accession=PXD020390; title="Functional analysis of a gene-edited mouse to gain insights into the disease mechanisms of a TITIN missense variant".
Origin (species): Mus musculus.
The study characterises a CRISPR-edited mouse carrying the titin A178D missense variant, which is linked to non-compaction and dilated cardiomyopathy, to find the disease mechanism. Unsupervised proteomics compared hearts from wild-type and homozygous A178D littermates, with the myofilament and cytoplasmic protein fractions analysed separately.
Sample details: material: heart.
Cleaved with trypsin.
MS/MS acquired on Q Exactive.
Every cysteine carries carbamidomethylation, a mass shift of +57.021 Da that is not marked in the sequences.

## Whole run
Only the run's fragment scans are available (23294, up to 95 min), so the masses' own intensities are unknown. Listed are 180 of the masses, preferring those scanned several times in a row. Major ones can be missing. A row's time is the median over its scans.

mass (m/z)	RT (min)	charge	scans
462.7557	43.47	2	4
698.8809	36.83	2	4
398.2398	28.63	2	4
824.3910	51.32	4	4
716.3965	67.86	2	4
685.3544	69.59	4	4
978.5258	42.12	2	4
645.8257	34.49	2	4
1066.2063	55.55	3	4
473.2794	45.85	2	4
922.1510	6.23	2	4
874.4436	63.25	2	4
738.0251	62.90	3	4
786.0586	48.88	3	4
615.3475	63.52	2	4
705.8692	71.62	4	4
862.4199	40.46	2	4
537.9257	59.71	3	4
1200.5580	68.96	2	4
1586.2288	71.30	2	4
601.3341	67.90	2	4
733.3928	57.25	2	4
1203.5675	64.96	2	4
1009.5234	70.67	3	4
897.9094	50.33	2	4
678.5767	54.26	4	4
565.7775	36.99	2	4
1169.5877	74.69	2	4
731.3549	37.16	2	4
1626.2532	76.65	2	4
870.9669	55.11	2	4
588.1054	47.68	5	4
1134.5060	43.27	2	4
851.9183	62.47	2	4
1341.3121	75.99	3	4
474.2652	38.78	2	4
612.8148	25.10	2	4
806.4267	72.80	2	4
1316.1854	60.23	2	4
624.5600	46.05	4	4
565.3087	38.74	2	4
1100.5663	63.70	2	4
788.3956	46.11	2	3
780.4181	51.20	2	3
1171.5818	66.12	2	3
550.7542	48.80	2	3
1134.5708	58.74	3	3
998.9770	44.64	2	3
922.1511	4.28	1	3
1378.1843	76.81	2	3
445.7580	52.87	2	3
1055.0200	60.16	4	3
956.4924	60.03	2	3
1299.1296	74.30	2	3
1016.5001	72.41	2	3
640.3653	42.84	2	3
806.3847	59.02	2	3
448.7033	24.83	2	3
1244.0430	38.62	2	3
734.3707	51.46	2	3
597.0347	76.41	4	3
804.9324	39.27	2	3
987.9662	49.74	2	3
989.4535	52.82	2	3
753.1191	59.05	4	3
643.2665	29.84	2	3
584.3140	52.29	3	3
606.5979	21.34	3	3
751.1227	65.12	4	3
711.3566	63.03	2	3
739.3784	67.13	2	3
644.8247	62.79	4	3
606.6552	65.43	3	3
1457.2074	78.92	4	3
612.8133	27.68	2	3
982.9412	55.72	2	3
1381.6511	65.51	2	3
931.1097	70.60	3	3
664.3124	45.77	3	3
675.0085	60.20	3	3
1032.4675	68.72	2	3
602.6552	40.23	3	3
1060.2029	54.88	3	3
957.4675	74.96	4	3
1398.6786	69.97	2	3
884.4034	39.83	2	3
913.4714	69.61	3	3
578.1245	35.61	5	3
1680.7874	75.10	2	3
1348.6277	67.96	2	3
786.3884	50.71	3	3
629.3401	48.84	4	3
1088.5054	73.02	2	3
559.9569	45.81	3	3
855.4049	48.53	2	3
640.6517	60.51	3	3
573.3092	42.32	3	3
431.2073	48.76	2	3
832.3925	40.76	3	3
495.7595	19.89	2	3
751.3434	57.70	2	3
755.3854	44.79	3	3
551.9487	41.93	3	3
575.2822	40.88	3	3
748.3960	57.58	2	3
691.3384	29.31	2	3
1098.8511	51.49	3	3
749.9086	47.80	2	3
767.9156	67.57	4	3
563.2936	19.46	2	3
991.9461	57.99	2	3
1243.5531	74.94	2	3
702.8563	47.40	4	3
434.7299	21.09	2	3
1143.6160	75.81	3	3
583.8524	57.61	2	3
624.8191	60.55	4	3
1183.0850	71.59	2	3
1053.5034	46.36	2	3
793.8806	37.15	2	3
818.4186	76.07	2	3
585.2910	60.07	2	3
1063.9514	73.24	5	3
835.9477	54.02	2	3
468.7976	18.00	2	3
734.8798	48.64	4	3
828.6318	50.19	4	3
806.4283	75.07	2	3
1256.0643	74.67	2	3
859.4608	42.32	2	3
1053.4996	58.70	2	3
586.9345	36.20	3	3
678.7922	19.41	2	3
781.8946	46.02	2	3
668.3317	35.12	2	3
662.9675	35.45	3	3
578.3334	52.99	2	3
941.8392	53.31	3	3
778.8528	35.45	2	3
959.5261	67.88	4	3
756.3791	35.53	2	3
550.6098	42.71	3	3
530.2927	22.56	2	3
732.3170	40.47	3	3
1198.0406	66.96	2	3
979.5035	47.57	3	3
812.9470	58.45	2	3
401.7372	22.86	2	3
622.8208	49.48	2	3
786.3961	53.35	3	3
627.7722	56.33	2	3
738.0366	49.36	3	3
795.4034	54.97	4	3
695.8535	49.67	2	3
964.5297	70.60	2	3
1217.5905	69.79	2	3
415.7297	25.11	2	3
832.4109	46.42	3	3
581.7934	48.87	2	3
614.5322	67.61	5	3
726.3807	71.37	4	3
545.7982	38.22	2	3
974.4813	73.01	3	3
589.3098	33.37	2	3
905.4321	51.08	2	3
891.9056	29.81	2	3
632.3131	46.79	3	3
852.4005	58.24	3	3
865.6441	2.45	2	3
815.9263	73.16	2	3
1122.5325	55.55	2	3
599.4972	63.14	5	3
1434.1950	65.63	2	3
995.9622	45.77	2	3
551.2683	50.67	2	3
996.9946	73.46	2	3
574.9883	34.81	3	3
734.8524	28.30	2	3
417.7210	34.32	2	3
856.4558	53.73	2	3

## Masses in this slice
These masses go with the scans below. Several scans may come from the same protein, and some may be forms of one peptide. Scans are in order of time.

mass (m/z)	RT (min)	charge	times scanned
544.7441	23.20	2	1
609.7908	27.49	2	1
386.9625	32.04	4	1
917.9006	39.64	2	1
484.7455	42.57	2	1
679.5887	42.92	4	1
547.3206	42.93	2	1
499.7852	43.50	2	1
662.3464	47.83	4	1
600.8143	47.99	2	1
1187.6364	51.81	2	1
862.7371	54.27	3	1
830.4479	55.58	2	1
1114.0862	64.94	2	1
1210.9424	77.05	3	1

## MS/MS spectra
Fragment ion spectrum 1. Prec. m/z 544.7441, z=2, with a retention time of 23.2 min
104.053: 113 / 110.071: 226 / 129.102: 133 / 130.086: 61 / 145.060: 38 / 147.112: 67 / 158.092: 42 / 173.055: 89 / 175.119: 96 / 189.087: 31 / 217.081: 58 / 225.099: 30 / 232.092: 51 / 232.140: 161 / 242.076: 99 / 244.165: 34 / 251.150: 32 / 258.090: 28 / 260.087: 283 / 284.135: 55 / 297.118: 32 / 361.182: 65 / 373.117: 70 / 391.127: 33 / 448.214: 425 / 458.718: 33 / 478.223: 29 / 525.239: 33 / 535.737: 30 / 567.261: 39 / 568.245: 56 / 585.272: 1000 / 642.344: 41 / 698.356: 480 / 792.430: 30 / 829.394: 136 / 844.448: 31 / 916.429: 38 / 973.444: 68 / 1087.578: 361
Peak identities:
* 175.119 = y(1) +R
* 232.140 = y(2) +G
* 361.182 = y(3) +E
* 448.214 = y(4) +S
* 585.272 = y(5) +H
* 698.356 = y(6) +L
* 829.394 = y(7) +M
* 916.429 = y(8) +S
* 458.718 = y(8)^2+
* 973.444 = y(9) +G
* 173.055 = b(2) +DG
* 260.087 = b(3) +S
* 391.127 = b(4) +M
* 158.092 = y(1)-NH3
* 567.261 = y(5)-H2O
* 568.245 = y(5)-NH3
* 284.135 = y(5)-H2O^2+
* 478.223 = y(9)-H2O^2+
* 242.076 = b(3)-H2O
* 373.117 = b(4)-H2O
* 145.060 = a(2)
* 232.092 = a(3)
* 535.737 = precursor-H2O^2+
* 189.087 = internal SE-CO
* 217.081 = internal SE
* 225.099 = internal HS
* 251.150 = internal LH
* 104.053 = Imm-M
* 110.071 = Imm-H
First choice: DGSMLHSEGR, 99%
Protein: Striated muscle-specific serine/threonine-protein kinase (Speg, Q62407)

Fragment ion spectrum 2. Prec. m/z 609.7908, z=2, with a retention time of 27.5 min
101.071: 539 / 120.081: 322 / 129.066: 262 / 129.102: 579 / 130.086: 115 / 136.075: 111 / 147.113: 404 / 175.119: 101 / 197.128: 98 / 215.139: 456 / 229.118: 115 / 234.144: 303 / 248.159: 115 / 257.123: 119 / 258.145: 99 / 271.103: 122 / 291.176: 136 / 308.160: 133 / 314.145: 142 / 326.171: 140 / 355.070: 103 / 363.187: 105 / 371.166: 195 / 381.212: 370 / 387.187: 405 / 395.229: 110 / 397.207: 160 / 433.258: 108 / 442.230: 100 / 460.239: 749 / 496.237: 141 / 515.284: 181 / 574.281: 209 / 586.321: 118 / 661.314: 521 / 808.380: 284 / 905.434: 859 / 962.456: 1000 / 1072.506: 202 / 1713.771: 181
Peak identities:
* 147.113 = y(1) +K
* 363.187 = y(3) +SE
* 460.239 = y(4) +P
* 574.281 = y(5) +N
* 661.314 = y(6) +S
* 808.380 = y(7) +F
* 905.434 = y(8) +P
* 962.456 = y(9) +G
* 129.066 = b(2) +AG
* 257.123 = b(3) +Q
* 314.145 = b(4) +G
* 129.102 = y(1)-H2O
* 130.086 = y(1)-NH3
* 258.145 = y(2)-H2O
* 442.230 = y(4)-H2O
* 1072.506 = y(10)-H2O
* 101.071 = a(2)
* 120.081 = Imm-F
First choice: AGQGPFSNPSEK, 99%
Protein: Striated muscle-specific serine/threonine-protein kinase (Speg, Q62407)

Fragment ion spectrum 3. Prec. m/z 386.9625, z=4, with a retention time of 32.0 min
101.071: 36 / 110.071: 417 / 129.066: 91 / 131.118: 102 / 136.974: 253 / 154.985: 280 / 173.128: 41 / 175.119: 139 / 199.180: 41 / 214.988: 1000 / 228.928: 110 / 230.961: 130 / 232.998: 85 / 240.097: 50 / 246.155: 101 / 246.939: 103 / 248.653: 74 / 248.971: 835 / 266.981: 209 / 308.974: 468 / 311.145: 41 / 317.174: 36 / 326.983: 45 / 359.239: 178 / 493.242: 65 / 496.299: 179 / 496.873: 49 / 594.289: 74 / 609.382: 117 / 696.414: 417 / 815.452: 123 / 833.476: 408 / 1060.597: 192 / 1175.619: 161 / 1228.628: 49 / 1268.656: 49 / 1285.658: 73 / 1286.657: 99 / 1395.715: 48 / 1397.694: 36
Peak identities:
* 175.119 = y(1) +R
* 246.155 = y(2) +A
* 359.239 = y(3) +I
* 496.299 = y(4) +H
* 248.653 = y(4)^2+
* 609.382 = y(5) +L
* 696.414 = y(6) +S
* 833.476 = y(7) +H
* 1060.597 = y(10) +GGL
* 1175.619 = y(11) +D
* 1286.657 = y(12)-NH3
* 101.071 = Imm-Q
* 110.071 = Imm-H
First choice: LQQDGGLHSLHIAR, 99%
Protein: a variant or close relative of Striated muscle-specific serine/threonine-protein kinase (Speg, Q62407)

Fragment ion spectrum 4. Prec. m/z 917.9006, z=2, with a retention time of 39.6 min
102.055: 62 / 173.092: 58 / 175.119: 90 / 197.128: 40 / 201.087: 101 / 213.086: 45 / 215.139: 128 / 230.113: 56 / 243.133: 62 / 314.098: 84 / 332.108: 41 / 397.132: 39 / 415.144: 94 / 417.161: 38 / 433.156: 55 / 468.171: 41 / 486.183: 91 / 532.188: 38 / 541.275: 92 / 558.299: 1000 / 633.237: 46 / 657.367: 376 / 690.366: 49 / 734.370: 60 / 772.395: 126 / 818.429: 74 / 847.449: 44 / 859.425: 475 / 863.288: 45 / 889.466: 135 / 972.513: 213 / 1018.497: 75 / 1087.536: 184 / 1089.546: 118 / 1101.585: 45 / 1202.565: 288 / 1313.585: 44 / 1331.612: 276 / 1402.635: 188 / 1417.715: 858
Peak identities:
* 175.119 = y(1) +R
* 558.299 = y(5)
* 657.367 = y(6) +V
* 772.395 = y(7) +D
* 859.425 = y(8) +S
* 972.513 = y(9) +I
* 1087.536 = y(10) +D
* 1202.565 = y(11) +D
* 1331.612 = y(12) +E
* 1402.635 = y(13) +A
* 332.108 = b(3) +DSE
* 433.156 = b(4) +T
* 633.237 = b(6) +AE
* 863.288 = b(8) +DD
* 541.275 = y(5)-NH3
* 1313.585 = y(12)-H2O
* 314.098 = b(3)-H2O
* 415.144 = b(4)-H2O
* 486.183 = b(5)-H2O
* 173.092 = internal TA
* 197.128 = internal VP
* 201.087 = internal AE
* 230.113 = internal TQ
* 417.161 = internal TAED
* 102.055 = Imm-E
First choice: DSETAEDDISDVPGTQR, 99%
Protein: Striated muscle-specific serine/threonine-protein kinase (Speg, Q62407)

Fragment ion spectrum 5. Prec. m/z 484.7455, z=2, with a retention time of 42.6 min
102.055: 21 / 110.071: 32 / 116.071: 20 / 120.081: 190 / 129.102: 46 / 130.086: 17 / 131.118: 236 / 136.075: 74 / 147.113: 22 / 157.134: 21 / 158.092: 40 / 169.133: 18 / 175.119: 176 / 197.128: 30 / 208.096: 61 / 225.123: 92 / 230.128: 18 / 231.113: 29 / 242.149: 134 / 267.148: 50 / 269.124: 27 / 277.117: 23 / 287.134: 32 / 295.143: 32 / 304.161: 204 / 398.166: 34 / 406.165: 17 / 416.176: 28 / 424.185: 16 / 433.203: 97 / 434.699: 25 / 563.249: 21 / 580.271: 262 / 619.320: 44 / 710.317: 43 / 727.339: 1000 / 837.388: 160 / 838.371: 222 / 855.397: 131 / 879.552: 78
Peak identities:
* 175.119 = y(1) +R
* 304.161 = y(2) +E
* 433.203 = y(3) +E
* 580.271 = y(4) +F
* 727.339 = y(5) +F
* 855.397 = y(6) +Q
* 242.149 = b(2) +LQ
* 158.092 = y(1)-NH3
* 287.134 = y(2)-NH3
* 416.176 = y(3)-NH3
* 563.249 = y(4)-NH3
* 710.317 = y(5)-NH3
* 837.388 = y(6)-H2O
* 838.371 = y(6)-NH3
* 225.123 = b(2)-NH3
* 267.148 = internal FF-CO
* 277.117 = internal FE
* 295.143 = internal FF
* 424.185 = internal FFE
* 102.055 = Imm-E
* 120.081 = Imm-F
First choice: LQFFEER, 99%
Protein: Striated muscle-specific serine/threonine-protein kinase (Speg, Q62407)

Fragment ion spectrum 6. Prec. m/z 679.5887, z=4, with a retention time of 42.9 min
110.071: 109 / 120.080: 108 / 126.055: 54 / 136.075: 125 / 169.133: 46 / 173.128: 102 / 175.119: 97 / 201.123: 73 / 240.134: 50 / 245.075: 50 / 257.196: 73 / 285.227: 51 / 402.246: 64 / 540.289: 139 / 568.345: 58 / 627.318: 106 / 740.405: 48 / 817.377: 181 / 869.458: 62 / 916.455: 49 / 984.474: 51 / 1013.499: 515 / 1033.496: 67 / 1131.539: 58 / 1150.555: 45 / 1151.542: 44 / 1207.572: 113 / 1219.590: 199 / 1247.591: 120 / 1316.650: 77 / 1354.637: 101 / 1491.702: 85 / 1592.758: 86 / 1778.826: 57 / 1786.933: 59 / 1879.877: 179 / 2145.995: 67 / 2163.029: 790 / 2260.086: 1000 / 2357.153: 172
Peak identities:
* 175.119 = y(1) +R
* 402.246 = y(3) +NL
* 817.377 = y(7)
* 916.455 = y(8) +V
* 1013.499 = y(9) +P
* 1150.555 = y(10) +H
* 1207.572 = y(11) +G
* 1354.637 = y(12) +F
* 1491.702 = y(13) +H
* 1592.758 = y(14) +T
* 1778.826 = y(15) +W
* 1879.877 = y(16) +T
* 1033.496 = y(18)^2+ +SV
* 2163.029 = y(19) +P
* 2260.086 = y(20) +P
* 2357.153 = y(21) +P
* 201.123 = b(2) +IS
* 2145.995 = y(19)-NH3
* 240.134 = b(3)-H2O
* 173.128 = a(2)
* 110.071 = Imm-H
* 120.080 = Imm-F
First choice: ISGTPPPSVTWTHFGHPVNEGDNLR, 99%
Protein: Striated muscle-specific serine/threonine-protein kinase (Speg, Q62407)

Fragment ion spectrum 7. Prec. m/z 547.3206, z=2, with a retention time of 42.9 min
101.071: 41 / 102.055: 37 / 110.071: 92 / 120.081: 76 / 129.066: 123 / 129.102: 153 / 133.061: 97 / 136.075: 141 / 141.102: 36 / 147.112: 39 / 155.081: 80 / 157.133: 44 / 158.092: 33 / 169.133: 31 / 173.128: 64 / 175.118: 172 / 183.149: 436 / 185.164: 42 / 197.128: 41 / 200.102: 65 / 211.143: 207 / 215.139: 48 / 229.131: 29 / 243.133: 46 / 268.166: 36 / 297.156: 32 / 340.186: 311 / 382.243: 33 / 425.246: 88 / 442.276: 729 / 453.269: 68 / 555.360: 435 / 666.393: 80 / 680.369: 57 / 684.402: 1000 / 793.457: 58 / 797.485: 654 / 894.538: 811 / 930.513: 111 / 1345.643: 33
Peak identities:
* 175.118 = y(1) +R
* 442.276 = y(4) +PVA
* 555.360 = y(5) +I
* 684.402 = y(6) +E
* 797.485 = y(7) +L
* 894.538 = y(8) +P
* 129.066 = b(2) +AG
* 200.102 = b(3) +A
* 297.156 = b(4) +P
* 158.092 = y(1)-NH3
* 229.131 = y(2)-NH3
* 425.246 = y(4)-NH3
* 666.393 = y(6)-H2O
* 101.071 = a(2)
* 169.133 = internal PV-CO
* 183.149 = internal PL-CO
* 197.128 = internal PV
* 211.143 = internal PL
* 215.139 = internal LE-CO
* 243.133 = internal LE
* 268.166 = internal PVA
* 340.186 = internal PLE
* 453.269 = internal PLEI
* 102.055 = Imm-E
First choice: AGAPLEIPVAR, 99%
Protein: Striated muscle-specific serine/threonine-protein kinase (Speg, Q62407)

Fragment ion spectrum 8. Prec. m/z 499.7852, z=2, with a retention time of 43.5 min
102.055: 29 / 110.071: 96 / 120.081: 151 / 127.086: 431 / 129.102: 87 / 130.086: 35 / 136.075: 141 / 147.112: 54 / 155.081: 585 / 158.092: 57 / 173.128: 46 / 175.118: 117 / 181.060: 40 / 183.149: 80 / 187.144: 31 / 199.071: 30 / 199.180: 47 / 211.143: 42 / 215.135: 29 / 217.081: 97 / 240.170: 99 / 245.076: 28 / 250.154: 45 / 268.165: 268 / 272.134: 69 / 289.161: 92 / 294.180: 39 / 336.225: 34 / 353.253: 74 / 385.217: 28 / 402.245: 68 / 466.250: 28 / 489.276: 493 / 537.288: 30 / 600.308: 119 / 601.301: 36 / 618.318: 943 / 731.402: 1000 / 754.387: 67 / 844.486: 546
Peak identities:
* 175.118 = y(1) +R
* 289.161 = y(3) +GG
* 402.245 = y(4) +L
* 489.276 = y(5) +S
* 618.318 = y(6) +E
* 731.402 = y(7) +L
* 844.486 = y(8) +L
* 155.081 = b(2) +GP
* 268.165 = b(3) +L
* 158.092 = y(1)-NH3
* 272.134 = y(3)-NH3
* 385.217 = y(4)-NH3
* 600.308 = y(6)-H2O
* 250.154 = b(3)-H2O
* 127.086 = a(2)
* 240.170 = a(3)
* 183.149 = internal PL-CO
* 199.071 = internal ES-H2O
* 211.143 = internal PL
* 217.081 = internal ES
* 102.055 = Imm-E
First choice: GPLLESLGGR, 99%
Protein: Striated muscle-specific serine/threonine-protein kinase (Speg, Q62407)

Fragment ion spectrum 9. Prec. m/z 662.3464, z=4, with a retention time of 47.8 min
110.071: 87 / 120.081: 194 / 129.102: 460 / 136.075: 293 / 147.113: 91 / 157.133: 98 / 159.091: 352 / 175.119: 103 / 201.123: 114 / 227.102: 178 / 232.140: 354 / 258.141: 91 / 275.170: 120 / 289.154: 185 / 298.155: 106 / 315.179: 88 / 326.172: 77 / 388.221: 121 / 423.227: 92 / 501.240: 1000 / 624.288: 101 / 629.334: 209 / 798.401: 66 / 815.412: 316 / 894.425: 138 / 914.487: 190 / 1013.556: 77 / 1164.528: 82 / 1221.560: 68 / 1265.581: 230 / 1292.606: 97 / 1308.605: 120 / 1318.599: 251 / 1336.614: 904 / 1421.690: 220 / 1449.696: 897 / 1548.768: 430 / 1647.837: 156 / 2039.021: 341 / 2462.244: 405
Peak identities:
* 175.119 = y(1) +R
* 232.140 = y(2) +G
* 501.240 = y(5) +PGD
* 629.334 = y(6) +K
* 815.412 = y(7) +W
* 914.487 = y(8) +V
* 1013.556 = y(9) +V
* 2462.244 = y(22)
* 1449.696 = b(13)
* 157.133 = a(2)
* 227.102 = internal PE
* 315.179 = internal WK
* 326.172 = internal PEV
* 110.071 = Imm-H
* 136.075 = Imm-Y
* 159.091 = Imm-W
First choice: LAPPEVPQTYHDTALVVWKPGDGR, 90%
Protein: Striated muscle-specific serine/threonine-protein kinase (Speg, Q62407)

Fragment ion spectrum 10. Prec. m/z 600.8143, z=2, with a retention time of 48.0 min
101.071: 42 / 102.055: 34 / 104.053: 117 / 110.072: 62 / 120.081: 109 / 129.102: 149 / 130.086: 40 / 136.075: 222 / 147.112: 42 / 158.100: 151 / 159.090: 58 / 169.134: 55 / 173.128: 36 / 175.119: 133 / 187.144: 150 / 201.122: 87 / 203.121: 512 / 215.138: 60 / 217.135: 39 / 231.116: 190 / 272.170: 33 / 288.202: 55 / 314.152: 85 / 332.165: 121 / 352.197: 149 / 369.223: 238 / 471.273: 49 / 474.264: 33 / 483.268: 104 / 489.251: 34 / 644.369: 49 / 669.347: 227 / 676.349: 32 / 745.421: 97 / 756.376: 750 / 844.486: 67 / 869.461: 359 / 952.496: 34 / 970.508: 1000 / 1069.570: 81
Peak identities:
* 175.119 = y(1) +R
* 272.170 = y(2) +P
* 369.223 = y(3) +P
* 483.268 = y(4) +N
* 669.347 = y(5) +W
* 756.376 = y(6) +S
* 869.461 = y(7) +L
* 970.508 = y(8) +T
* 1069.570 = y(9) +V
* 231.116 = b(2) +MV
* 332.165 = b(3) +T
* 352.197 = y(3)-NH3
* 952.496 = y(8)-H2O
* 314.152 = b(3)-H2O
* 203.121 = a(2)
* 173.128 = internal VT-CO
* 187.144 = internal TL-CO
* 201.122 = internal VT
* 215.138 = internal TL
* 104.053 = Imm-M
* 159.090 = Imm-W
First choice: MVTLSWNPPR, 99%
Protein: Striated muscle-specific serine/threonine-protein kinase (Speg, Q62407)

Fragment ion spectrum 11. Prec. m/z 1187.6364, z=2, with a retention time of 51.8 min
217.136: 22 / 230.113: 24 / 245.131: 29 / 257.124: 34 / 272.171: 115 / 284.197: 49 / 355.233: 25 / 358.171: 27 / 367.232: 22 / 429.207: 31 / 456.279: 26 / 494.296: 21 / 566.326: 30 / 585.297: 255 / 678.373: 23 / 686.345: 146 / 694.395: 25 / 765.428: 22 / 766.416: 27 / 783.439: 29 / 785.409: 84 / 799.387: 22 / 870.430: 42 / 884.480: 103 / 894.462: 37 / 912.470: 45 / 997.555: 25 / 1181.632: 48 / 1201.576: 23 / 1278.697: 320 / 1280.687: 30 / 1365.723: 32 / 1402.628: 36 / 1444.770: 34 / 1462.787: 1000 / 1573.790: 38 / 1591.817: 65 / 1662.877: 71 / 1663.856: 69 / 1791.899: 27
Peak identities:
* 272.171 = y(2) +PR
* 585.297 = y(5) +PSE
* 686.345 = y(6) +T
* 785.409 = y(7) +V
* 884.480 = y(8) +V
* 997.555 = y(9) +I
* 1181.632 = y(11) +PS
* 1278.697 = y(12) +P
* 1365.723 = y(13) +S
* 1462.787 = y(14) +P
* 1591.817 = y(15) +E
* 1662.877 = y(16) +A
* 284.197 = b(3) +GLL
* 355.233 = b(4) +A
* 456.279 = b(5) +T
* 783.439 = b(8) +QQA
* 912.470 = b(9) +E
* 1444.770 = y(14)-H2O
* 566.326 = b(6)-H2O
* 694.395 = b(7)-H2O
* 765.428 = b(8)-H2O
* 766.416 = b(8)-NH3
* 894.462 = b(9)-H2O
* 230.113 = internal TQ
* 257.124 = internal QQ
* 358.171 = internal TQQ
* 429.207 = internal ATQQ
* 494.296 = internal PPSIV
First choice: GLLATQQAEPSPPSIVVTPSEPR, 99%
Protein: Striated muscle-specific serine/threonine-protein kinase (Speg, Q62407)

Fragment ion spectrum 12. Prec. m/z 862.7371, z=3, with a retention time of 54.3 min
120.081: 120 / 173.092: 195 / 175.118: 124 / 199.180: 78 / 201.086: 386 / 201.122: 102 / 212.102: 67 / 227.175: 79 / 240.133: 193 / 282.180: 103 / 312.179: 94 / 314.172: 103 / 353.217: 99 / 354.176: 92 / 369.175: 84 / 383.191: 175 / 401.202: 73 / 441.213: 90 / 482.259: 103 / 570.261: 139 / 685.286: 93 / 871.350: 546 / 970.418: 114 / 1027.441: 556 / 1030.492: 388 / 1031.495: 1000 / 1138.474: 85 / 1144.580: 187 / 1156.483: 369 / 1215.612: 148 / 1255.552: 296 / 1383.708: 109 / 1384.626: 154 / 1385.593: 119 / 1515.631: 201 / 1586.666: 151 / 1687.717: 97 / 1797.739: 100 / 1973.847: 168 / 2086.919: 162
Peak identities:
* 175.118 = y(1) +R
* 312.179 = y(2) +H
* 570.261 = y(4) +EE
* 685.286 = y(5) +D
* 871.350 = y(7) +GE
* 970.418 = y(8) +V
* 1027.441 = y(9) +G
* 1156.483 = y(10) +E
* 1255.552 = y(11) +V
* 1515.631 = y(13) +ME
* 1586.666 = y(14) +A
* 1687.717 = y(15) +T
* 1973.847 = y(18) +SAQ
* 2086.919 = y(19) +L
* 201.086 = b(2) +AE
* 314.172 = b(3) +L
* 401.202 = b(4) +S
* 1138.474 = y(10)-H2O
* 383.191 = b(4)-H2O
* 482.259 = b(5)-H2O
* 173.092 = a(2)
* 201.122 = internal LS
First choice: AELSVLSAQTAMEVEGVGEDEEHR, 99%
Protein: Striated muscle-specific serine/threonine-protein kinase (Speg, Q62407)

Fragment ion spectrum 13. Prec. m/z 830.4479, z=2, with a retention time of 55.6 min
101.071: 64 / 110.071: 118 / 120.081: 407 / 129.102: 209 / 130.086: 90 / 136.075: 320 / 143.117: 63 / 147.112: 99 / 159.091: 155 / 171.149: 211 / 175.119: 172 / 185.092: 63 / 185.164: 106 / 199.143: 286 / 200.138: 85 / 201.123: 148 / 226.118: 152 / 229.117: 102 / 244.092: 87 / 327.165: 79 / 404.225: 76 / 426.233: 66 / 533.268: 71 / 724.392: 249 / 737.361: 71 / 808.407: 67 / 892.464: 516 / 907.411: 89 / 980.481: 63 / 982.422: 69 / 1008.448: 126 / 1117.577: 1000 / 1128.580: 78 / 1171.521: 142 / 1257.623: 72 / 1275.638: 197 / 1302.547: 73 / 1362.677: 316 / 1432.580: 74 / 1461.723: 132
Peak identities:
* 175.119 = y(1) +R
* 892.464 = y(7)
* 1117.577 = y(9) +PQ
* 1275.638 = y(11) +GT
* 1362.677 = y(12) +S
* 199.143 = b(2) +VV
* 1257.623 = y(11)-H2O
* 171.149 = a(2)
* 185.092 = internal PS
* 201.123 = internal SL
* 226.118 = internal PQ
* 327.165 = internal TPQ
* 426.233 = internal QPSL
* 101.071 = Imm-Q
* 120.081 = Imm-F
* 159.091 = Imm-W
First choice: VVVSGTPQPSLSWFR, 90%
Protein: Striated muscle-specific serine/threonine-protein kinase (Speg, Q62407)

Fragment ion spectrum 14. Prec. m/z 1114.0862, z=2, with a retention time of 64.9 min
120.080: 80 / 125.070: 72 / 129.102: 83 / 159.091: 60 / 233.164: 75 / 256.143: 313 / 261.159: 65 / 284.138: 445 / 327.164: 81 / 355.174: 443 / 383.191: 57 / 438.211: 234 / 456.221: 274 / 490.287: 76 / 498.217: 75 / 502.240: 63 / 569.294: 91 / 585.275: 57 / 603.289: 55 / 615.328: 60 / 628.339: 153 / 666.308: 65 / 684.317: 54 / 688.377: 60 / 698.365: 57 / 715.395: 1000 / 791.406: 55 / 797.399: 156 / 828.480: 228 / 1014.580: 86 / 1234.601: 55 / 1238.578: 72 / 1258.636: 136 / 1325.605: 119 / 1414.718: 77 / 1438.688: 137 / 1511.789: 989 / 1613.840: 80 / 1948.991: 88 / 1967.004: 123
Peak identities:
* 490.287 = y(4)
* 715.395 = y(6) +PQ
* 828.480 = y(7) +L
* 1014.580 = y(9) +SV
* 1511.789 = y(14)
* 1967.004 = y(18)
* 261.159 = b(2) +FL
* 615.328 = b(5) +PWA
* 129.102 = y(1)-H2O
* 1948.991 = y(18)-H2O
* 698.365 = b(6)-H2O
* 233.164 = a(2)
* 256.143 = internal PW-CO
* 284.138 = internal PW
* 327.164 = internal PQT
* 355.174 = internal PWA
* 383.191 = internal PGVE
* 456.221 = internal PWAT
* 498.217 = internal PGVED
* 569.294 = internal PQTLE
* 120.080 = Imm-F
* 159.091 = Imm-W
First choice: FLPWATPGVEDSVLPQTLEK, 90%
Protein: Striated muscle-specific serine/threonine-protein kinase (Speg, Q62407)
Likely co-fragmented peptide: DLYANNVLSGGTTMYPGIADR (2+), giving y(6) 628.339, y(7) 791.406, y(12) 1238.578, y(13) 1325.605, y(14) 1438.688

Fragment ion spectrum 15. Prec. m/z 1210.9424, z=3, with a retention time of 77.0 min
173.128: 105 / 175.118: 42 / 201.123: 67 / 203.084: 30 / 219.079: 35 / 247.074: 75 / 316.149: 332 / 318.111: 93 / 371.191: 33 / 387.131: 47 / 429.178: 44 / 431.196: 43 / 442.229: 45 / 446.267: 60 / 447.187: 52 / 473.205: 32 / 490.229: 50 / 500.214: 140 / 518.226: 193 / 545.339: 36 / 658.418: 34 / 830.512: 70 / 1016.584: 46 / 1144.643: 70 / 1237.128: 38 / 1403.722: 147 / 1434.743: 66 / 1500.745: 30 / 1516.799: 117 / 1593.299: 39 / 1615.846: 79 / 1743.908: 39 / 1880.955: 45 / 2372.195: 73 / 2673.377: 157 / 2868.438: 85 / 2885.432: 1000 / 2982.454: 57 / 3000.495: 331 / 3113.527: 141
Peak identities:
* 175.118 = y(1) +R
* 446.267 = y(4) +TGL
* 545.339 = y(5) +V
* 658.418 = y(6) +L
* 830.512 = y(8) +TA
* 1016.584 = y(9) +W
* 1144.643 = y(10) +Q
* 1403.722 = y(13) +GSD
* 1516.799 = y(14) +L
* 1615.846 = y(15) +V
* 1743.908 = y(16) +Q
* 2372.195 = y(21)
* 1237.128 = y(22)^2+ +T
* 2673.377 = y(24) +SL
* 2885.432 = y(26) +PD
* 3000.495 = y(27) +D
* 1500.745 = y(27)^2+
* 3113.527 = y(28) +I
* 201.123 = b(2) +SL
* 316.149 = b(3) +D
* 447.187 = b(4) +M
* 518.226 = b(5) +A
* 2868.438 = y(26)-NH3
* 1434.743 = y(26)-NH3^2+
* 2982.454 = y(27)-H2O
* 429.178 = b(4)-H2O
* 500.214 = b(5)-H2O
* 173.128 = a(2)
* 490.229 = a(5)
* 203.084 = internal MA
* 219.079 = internal DM-CO
* 247.074 = internal DM
* 318.111 = internal DMA
* 431.196 = internal LDMA
First choice: SLDMAIDPDSLTYTVQHQVLGSDQWTALVTGLR, 99%
Protein: Striated muscle-specific serine/threonine-protein kinase (Speg, Q62407)

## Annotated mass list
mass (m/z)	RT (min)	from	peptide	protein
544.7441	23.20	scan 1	DGSMLHSEGR	Speg
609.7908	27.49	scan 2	AGQGPFSNPSEK	Speg
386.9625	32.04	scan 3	LQQDGGLHSLHIAR	a variant or close relative of Speg
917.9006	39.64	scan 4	DSETAEDDISDVPGTQR	Speg
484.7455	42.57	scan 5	LQFFEER	Speg
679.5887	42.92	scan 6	ISGTPPPSVTWTHFGHPVNEGDNLR	Speg
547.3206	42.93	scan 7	AGAPLEIPVAR	Speg
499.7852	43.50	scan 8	GPLLESLGGR	Speg
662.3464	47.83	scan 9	LAPPEVPQTYHDTALVVWKPGDGR	Speg
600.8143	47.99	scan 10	MVTLSWNPPR	Speg
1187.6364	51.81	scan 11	GLLATQQAEPSPPSIVVTPSEPR	Speg
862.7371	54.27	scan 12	AELSVLSAQTAMEVEGVGEDEEHR	Speg
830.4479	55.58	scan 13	VVVSGTPQPSLSWFR	Speg
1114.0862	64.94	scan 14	FLPWATPGVEDSVLPQTLEK	Speg
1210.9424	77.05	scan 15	SLDMAIDPDSLTYTVQHQVLGSDQWTALVTGLR	Speg

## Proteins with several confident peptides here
- Scans 1, 2, 3, 4, 5, 6, 7, 8, 9, 10, 11, 12, 13, 14 and 15: 15 peptides of Striated muscle-specific serine/threonine-protein kinase (Speg, Q62407) or of its close relatives.